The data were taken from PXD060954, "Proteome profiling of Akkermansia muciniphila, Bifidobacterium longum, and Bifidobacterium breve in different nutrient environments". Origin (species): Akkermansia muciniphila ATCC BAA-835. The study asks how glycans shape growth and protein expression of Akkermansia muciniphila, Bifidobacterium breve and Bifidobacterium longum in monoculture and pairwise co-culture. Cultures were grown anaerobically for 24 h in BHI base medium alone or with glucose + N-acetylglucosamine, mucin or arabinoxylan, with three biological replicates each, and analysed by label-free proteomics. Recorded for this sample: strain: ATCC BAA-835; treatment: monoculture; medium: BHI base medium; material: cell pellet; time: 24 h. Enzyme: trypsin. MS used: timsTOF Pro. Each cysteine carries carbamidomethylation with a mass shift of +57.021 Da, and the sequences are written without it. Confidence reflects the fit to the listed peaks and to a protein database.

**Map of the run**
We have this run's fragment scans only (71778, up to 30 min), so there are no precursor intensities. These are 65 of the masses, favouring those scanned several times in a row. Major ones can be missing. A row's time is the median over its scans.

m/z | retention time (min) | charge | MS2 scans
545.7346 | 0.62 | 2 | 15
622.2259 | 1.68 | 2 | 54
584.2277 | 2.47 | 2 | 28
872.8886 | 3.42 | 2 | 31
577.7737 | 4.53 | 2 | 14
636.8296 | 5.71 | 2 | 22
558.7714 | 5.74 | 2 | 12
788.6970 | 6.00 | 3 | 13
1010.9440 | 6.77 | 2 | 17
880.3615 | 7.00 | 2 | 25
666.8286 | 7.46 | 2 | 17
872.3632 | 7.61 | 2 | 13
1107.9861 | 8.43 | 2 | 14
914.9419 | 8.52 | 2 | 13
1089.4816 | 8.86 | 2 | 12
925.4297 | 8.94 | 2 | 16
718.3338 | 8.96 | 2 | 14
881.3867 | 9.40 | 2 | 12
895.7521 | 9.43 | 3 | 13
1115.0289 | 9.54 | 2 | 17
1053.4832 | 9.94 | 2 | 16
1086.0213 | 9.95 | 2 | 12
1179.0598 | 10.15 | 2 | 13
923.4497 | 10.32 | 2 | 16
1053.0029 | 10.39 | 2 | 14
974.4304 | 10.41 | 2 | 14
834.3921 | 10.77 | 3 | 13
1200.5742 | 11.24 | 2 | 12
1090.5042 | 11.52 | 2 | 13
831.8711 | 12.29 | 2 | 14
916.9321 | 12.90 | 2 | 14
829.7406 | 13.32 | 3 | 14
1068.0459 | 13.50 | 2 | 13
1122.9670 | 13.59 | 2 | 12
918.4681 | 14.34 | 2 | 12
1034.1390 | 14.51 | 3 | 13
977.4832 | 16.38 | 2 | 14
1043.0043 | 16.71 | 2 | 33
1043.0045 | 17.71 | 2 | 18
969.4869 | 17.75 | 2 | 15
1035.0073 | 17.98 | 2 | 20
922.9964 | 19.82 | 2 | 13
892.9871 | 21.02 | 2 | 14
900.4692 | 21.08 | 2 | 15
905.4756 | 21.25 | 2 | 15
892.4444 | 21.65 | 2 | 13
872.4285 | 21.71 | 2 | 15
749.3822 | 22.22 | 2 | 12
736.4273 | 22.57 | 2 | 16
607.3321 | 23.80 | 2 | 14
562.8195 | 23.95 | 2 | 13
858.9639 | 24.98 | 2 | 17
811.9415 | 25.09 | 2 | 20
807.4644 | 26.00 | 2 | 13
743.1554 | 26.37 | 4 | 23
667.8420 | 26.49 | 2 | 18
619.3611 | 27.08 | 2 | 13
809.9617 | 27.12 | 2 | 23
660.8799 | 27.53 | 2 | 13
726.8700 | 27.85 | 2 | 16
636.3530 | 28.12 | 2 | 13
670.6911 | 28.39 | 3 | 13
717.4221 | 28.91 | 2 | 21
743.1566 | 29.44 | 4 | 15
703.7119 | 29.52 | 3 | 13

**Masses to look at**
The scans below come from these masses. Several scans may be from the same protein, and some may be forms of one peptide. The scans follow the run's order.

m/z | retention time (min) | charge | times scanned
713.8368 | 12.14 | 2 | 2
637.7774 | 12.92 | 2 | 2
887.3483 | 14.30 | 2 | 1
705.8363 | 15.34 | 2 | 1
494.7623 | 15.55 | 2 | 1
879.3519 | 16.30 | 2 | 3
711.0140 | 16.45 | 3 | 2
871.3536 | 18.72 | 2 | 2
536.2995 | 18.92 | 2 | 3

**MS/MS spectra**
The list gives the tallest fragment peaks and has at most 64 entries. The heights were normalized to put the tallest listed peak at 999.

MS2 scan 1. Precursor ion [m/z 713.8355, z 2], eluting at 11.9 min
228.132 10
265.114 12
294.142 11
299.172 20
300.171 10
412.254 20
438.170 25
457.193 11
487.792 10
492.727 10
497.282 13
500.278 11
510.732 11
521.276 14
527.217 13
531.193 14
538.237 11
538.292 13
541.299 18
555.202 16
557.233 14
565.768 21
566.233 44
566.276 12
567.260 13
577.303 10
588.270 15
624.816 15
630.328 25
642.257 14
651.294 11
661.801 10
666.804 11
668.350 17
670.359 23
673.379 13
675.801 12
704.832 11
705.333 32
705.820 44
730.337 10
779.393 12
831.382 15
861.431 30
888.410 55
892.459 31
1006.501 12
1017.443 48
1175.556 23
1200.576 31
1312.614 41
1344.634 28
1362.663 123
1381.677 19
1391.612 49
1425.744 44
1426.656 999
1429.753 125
Possible sequences:
1) NHGEQPLDELM[+15.9949]K, probable, 90%
Source protein: XRE family transcriptional regulator (Amuc_0572, B2UPD2)
Matched peaks: 294.142 [y2], 651.294 [y5], 861.431 [y7], 1175.556 [y10], 1312.614 [y11], 438.170 [b4], 566.233 [b5], 567.260 [b10²⁺], 538.237 [a5], 704.832 [parent-H2O²⁺], 1426.656 [parent]
Looks chimeric with: NIAIEGTNDAANPK (2+), giving 228.132 [b2], 299.172 [b3], 412.254 [b4], 500.278 [y5], 1200.576 [y12]

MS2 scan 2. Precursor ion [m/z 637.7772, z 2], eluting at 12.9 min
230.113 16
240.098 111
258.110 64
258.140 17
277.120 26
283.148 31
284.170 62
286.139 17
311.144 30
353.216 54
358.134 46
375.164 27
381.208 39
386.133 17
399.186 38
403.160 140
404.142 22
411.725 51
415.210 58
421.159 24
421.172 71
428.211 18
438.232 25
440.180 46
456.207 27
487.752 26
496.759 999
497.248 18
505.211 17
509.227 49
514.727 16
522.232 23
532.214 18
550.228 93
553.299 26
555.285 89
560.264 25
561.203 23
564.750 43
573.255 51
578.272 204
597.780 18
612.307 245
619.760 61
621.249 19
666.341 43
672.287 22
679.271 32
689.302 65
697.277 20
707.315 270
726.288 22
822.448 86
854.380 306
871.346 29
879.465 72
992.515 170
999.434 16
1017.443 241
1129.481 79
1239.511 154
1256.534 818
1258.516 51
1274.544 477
Possible sequences:
1) EQYFEYMHK, secure, 99%
Source protein: XRE family transcriptional regulator (Amuc_0572, B2UPD2)
Matched peaks: 284.170 [y2], 415.210 [y3], 578.272 [y4], 707.315 [y5], 854.380 [y6], 1017.443 [y7], 509.227 [y7²⁺], 573.255 [y8²⁺], 258.110 [b2], 421.172 [b3], 697.277 [b5], 560.264 [y4-H2O], 689.302 [y5-H2O], 999.434 [y7-H2O], 240.098 [b2-H2O], 403.160 [b3-H2O], 404.142 [b3-NH3], 550.228 [b4-H2O], 679.271 [b5-H2O], 230.113 [a2], 1274.544 [parent], 440.180 [int YFE]

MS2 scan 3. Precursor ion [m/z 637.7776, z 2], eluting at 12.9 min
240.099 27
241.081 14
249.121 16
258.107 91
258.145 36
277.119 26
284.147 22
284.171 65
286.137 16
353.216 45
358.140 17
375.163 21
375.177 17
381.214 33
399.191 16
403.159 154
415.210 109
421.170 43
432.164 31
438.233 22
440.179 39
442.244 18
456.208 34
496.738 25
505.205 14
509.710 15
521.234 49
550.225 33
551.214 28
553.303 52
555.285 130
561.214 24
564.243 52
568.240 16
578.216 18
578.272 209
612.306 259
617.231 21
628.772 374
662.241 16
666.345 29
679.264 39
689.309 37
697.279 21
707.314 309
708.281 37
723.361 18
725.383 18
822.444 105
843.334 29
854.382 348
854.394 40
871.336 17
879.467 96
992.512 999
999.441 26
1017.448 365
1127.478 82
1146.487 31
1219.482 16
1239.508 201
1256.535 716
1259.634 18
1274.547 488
Same precursor as scan 2 and at about the same time. Recurring here: scan 2's b3, b5, y2, y3, y4, y5, y6 and y7.
Possible sequences:
1) EQYFEYMHK, secure, 99%
Source protein: XRE family transcriptional regulator (Amuc_0572, B2UPD2)
Matched peaks: 284.171 [y2], 415.210 [y3], 578.272 [y4], 707.314 [y5], 854.382 [y6], 1017.448 [y7], 258.107 [b2], 421.170 [b3], 568.240 [b4], 697.279 [b5], 689.309 [y5-H2O], 999.441 [y7-H2O], 240.099 [b2-H2O], 241.081 [b2-NH3], 403.159 [b3-H2O], 550.225 [b4-H2O], 551.214 [b4-NH3], 679.264 [b5-H2O], 628.772 [parent-H2O²⁺], 1274.547 [parent], 440.179 [int YFE], 561.214 [int EYMH]

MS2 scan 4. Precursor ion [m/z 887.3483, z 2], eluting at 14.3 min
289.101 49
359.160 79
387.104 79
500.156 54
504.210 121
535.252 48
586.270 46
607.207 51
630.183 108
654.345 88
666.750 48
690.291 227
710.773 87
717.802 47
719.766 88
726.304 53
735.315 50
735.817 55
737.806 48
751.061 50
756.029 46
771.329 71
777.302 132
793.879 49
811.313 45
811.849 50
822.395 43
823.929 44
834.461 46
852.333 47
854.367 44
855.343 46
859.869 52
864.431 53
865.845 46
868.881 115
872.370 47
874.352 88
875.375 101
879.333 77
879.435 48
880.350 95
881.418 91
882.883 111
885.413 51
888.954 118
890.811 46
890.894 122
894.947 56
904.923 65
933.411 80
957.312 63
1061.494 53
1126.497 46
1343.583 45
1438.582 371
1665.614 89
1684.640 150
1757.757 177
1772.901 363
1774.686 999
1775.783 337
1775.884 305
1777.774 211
Possible sequences:
1) GYDPAWKDPNM[+15.9949]DMM[+15.9949]A, uncertain, 40%
2) GYDPAWKDPNM[+15.9949]DM[+15.9949]MA, uncertain, 40%
3) GYDPAWKDPNMDM[+15.9949]M[+15.9949]A, outside chance, 15%
Source protein: XRE family transcriptional regulator (Amuc_0572, B2UPD2)
Matched peaks for the leading candidate: 630.183 [y5], 1438.582 [y12], 777.302 [y13²⁺], 504.210 [b5], 690.291 [b6], 933.411 [b8], 1684.640 [b14], 1126.497 [b10-H2O]

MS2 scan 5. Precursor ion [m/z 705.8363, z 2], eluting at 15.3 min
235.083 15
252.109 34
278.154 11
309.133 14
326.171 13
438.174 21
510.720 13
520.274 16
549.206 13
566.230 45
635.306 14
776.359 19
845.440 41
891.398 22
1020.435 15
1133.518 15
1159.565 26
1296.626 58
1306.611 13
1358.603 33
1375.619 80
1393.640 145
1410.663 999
Compared with scan 1, the neutral mass is about 16.00 Da lighter. Recurring here: scan 1's b4 and b5. Shifted by that mass: scan 1's y5 to 635.306, y7 to 845.440, y10 to 1159.565, y11 to 1296.626.
Possible sequences:
1) NHGEQPLDELMK, secure, 99%
Source protein: XRE family transcriptional regulator (Amuc_0572, B2UPD2)
Matched peaks: 278.154 [y2], 520.274 [y4], 635.306 [y5], 845.440 [y7], 1159.565 [y10], 1296.626 [y11], 252.109 [b2], 309.133 [b3], 438.174 [b4], 566.230 [b5], 776.359 [b7], 891.398 [b8], 1020.435 [b9], 510.720 [b9²⁺], 1133.518 [b10], 235.083 [b2-NH3], 549.206 [b5-NH3], 1410.663 [parent], 326.171 [int PLD]

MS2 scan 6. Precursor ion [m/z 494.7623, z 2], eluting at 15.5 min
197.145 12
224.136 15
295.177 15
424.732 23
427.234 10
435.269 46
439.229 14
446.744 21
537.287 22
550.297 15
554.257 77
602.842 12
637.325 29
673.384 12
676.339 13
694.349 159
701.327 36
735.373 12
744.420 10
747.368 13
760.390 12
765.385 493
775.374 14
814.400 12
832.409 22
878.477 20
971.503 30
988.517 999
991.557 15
Possible sequences: unassigned

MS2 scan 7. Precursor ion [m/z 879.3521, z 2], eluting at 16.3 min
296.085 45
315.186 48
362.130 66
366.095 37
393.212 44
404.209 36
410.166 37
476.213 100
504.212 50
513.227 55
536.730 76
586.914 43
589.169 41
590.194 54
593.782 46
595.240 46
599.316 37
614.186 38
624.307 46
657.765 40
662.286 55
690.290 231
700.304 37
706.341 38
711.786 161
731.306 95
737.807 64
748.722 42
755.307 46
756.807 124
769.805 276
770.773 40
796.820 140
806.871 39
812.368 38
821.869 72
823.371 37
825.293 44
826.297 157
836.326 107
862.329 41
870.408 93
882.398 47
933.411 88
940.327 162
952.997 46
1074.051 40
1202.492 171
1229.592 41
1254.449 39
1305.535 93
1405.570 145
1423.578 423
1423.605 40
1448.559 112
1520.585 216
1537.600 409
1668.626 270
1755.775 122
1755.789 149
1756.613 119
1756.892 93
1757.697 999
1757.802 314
Possible sequences:
1) GYDPAWKDPNM[+15.9949]DMMA, uncertain, 40%
2) GYDPAWKDPNMDM[+15.9949]MA, outside chance, 30%
3) GYDPAWKDPNMDMM[+15.9949]A, outside chance, 25%
Source protein: XRE family transcriptional regulator (Amuc_0572, B2UPD2)
Matched peaks for the leading candidate: 825.293 [y7], 940.327 [y8], 711.786 [y12²⁺], 504.212 [b5], 690.290 [b6], 933.411 [b8], 1537.600 [b13], 1668.626 [b14], 1405.570 [y12-NH3], 1520.585 [b13-NH3], 476.213 [a5], 1757.697 [parent]

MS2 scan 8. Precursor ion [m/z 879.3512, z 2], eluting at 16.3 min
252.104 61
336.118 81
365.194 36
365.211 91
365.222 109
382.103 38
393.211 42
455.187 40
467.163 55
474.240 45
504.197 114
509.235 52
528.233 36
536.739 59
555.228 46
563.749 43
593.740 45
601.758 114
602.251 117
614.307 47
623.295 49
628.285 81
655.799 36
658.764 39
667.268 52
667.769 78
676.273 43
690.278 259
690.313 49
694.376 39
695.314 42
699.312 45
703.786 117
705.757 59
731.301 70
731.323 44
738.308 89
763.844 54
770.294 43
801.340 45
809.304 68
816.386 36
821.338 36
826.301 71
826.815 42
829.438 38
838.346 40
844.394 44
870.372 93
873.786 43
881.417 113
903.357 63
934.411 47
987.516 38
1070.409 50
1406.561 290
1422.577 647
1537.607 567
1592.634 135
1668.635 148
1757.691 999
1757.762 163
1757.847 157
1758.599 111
Possible sequences:
1) GYDPAWKDPNM[+15.9949]DMMA, probable, 90%
Source protein: XRE family transcriptional regulator (Amuc_0572, B2UPD2)
Matched peaks: 467.163 [y4], 1422.577 [y12], 336.118 [b3], 690.278 [b6], 1406.561 [b12], 703.786 [b12²⁺], 1537.607 [b13], 1668.635 [b14], 563.749 [b10-H2O²⁺], 826.301 [b14-NH3²⁺], 1757.691 [parent]

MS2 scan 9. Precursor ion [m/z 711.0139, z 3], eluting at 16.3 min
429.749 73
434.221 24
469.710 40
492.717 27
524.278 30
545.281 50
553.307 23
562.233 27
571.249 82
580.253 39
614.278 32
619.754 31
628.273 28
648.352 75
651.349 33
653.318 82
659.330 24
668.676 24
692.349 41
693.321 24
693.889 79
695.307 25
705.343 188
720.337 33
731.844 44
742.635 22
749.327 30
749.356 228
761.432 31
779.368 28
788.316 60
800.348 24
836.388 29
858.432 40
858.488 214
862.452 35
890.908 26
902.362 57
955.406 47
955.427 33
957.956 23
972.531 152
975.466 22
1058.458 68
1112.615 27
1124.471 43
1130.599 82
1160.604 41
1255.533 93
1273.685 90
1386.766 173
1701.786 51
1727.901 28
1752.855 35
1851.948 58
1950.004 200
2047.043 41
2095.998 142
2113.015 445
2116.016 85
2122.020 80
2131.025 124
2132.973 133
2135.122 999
Possible sequences: no peptide assigned

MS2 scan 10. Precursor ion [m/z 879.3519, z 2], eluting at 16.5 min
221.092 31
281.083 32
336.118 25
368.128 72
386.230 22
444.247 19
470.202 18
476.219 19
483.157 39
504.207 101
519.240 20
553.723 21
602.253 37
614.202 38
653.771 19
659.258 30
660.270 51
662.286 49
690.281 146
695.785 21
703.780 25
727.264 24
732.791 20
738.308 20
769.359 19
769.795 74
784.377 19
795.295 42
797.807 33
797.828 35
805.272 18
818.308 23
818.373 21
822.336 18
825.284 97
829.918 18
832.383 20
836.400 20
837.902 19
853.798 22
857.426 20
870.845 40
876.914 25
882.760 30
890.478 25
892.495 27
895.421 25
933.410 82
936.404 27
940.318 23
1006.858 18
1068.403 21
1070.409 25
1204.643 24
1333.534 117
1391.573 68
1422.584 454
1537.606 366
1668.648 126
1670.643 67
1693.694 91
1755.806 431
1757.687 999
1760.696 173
Same precursor as scan 8 and at about the same time. A modification may sit on another residue here, which would move the fragments between the two sites. The peaks in common include that scan's b3, b6, b14 and y12.
Possible sequences:
1) GYDPAWKDPNMDMM[+15.9949]A, uncertain, 55%
2) GYDPAWKDPNMDM[+15.9949]MA, uncertain, 40%
Source protein: XRE family transcriptional regulator (Amuc_0572, B2UPD2)
Matched peaks for the leading candidate: 368.128 [y3], 483.157 [y4], 614.202 [y5], 825.284 [y7], 940.318 [y8], 1068.403 [y9], 1422.584 [y12], 1537.606 [y13], 221.092 [b2], 336.118 [b3], 504.207 [b5], 690.281 [b6], 818.373 [b7], 933.410 [b8], 695.785 [b12²⁺], 1668.648 [b14], 662.286 [a6], 870.845 [parent-NH3²⁺], 1757.687 [parent], 470.202 [int DPAW]

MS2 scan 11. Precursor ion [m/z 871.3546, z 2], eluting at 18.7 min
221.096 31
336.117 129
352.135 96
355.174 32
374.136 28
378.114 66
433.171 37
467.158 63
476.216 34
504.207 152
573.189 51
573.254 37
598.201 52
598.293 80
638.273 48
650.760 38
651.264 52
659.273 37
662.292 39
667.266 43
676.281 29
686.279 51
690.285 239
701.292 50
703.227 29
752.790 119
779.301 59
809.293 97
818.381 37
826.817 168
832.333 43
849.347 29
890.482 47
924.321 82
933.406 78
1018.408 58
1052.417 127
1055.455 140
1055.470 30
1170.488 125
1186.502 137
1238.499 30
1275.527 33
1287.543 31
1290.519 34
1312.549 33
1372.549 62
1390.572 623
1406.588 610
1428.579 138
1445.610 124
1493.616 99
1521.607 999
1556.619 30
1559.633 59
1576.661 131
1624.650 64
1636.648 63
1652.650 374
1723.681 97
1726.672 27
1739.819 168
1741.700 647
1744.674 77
Relative to scan 8, this peptide measures about 15.99 Da lighter. The peaks in common include scan 8's b3, b6 and y4. Shifted by that mass: scan 8's b12 to 1390.572, b13 to 1521.607, b14 to 1652.650, y12 to 1406.588.
Possible sequences:
1) GYDPAWKDPNMDMMA, secure, 99%
Source protein: XRE family transcriptional regulator (Amuc_0572, B2UPD2)
Matched peaks: 352.135 [y3], 467.158 [y4], 598.201 [y5], 809.293 [y7], 924.321 [y8], 1052.417 [y9], 1238.499 [y10], 1406.588 [y12], 336.117 [b3], 433.171 [b4], 504.207 [b5], 690.285 [b6], 818.381 [b7], 933.406 [b8], 1275.527 [b11], 638.273 [b11²⁺], 1390.572 [b12], 1521.607 [b13], 1652.650 [b14], 1372.549 [b12-H2O], 752.790 [b13-NH3²⁺], 662.292 [a6], 1493.616 [a13], 1624.650 [a14], 1741.700 [parent], 355.174 [int PAW], 378.114 [int MDM], 598.293 [int PAWKD]

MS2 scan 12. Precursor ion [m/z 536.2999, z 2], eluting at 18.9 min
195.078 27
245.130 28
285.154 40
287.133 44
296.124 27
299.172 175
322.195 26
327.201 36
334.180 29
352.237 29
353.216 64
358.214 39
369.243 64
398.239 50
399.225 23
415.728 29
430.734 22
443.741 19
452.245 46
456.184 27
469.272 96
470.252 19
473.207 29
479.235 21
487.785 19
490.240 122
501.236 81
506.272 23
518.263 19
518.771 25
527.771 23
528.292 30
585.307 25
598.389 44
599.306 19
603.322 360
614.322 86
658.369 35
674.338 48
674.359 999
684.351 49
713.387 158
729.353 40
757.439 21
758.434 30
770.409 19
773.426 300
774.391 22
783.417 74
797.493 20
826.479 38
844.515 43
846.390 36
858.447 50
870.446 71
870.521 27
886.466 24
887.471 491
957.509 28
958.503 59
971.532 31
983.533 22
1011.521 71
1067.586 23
Possible sequences:
1) ALNVAIWER, secure, 99%
Source protein: XRE family transcriptional regulator (Amuc_0572, B2UPD2)
Matched peaks: 490.240 [y3], 603.322 [y4], 674.359 [y5], 773.426 [y6], 887.471 [y7], 299.172 [b3], 398.239 [b4], 469.272 [b5], 287.133 [y2-NH3], 473.207 [y3-NH3], 585.307 [y4-H2O], 870.446 [y7-NH3], 983.533 [y8-NH3], 452.245 [b5-NH3], 285.154 [int NVA], 327.201 [int LNV]

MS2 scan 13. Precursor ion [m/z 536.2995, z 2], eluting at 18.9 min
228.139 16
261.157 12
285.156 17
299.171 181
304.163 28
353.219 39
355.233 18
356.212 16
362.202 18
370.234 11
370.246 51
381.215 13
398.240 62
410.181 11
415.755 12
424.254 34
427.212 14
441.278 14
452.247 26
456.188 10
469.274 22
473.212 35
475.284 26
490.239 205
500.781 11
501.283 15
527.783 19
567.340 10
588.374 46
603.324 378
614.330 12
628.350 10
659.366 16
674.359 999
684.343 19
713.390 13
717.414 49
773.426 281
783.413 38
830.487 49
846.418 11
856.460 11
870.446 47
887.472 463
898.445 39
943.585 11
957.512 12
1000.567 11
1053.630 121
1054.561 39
Same precursor as scan 12 and at about the same time. The peaks in common include that scan's b3, b4, b5, y3, y4, y5, y6 and y7.
Possible sequences:
1) ALNVAIWER, secure, 99%
Source protein: XRE family transcriptional regulator (Amuc_0572, B2UPD2)
Matched peaks: 304.163 [y2], 490.239 [y3], 603.324 [y4], 674.359 [y5], 773.426 [y6], 887.472 [y7], 1000.567 [y8], 500.781 [y8²⁺], 299.171 [b3], 398.240 [b4], 469.274 [b5], 473.212 [y3-NH3], 870.446 [y7-NH3], 381.215 [b4-NH3], 452.247 [b5-NH3], 370.246 [a4], 441.278 [a5], 527.783 [parent-NH3²⁺], 285.156 [int NVA]

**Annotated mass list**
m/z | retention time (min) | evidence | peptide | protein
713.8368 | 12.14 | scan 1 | NHGEQPLDELM[+15.9949]K | XRE family transcriptional regulator (B2UPD2)
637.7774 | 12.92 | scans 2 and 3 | EQYFEYMHK | XRE family transcriptional regulator (B2UPD2)
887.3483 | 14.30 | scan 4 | GYDPAWKDPNM[+15.9949]DMM[+15.9949]A (site uncertain) | XRE family transcriptional regulator (B2UPD2)
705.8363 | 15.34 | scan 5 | NHGEQPLDELMK | XRE family transcriptional regulator (B2UPD2)
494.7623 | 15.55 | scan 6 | no label | -
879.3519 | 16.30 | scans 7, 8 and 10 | GYDPAWKDPNM[+15.9949]DMMA | XRE family transcriptional regulator (B2UPD2)
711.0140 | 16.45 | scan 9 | no label | -
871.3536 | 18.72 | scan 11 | GYDPAWKDPNMDMMA | XRE family transcriptional regulator (B2UPD2)
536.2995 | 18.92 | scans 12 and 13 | ALNVAIWER | XRE family transcriptional regulator (B2UPD2)

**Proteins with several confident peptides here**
- Scans 1, 2, 3, 4, 5, 7, 8, 10, 11, 12 and 13: 4 peptides of XRE family transcriptional regulator (Amuc_0572, B2UPD2). These scans cover residues 11-22, 64-72, 79-87 and 95-109 of its 109 residues.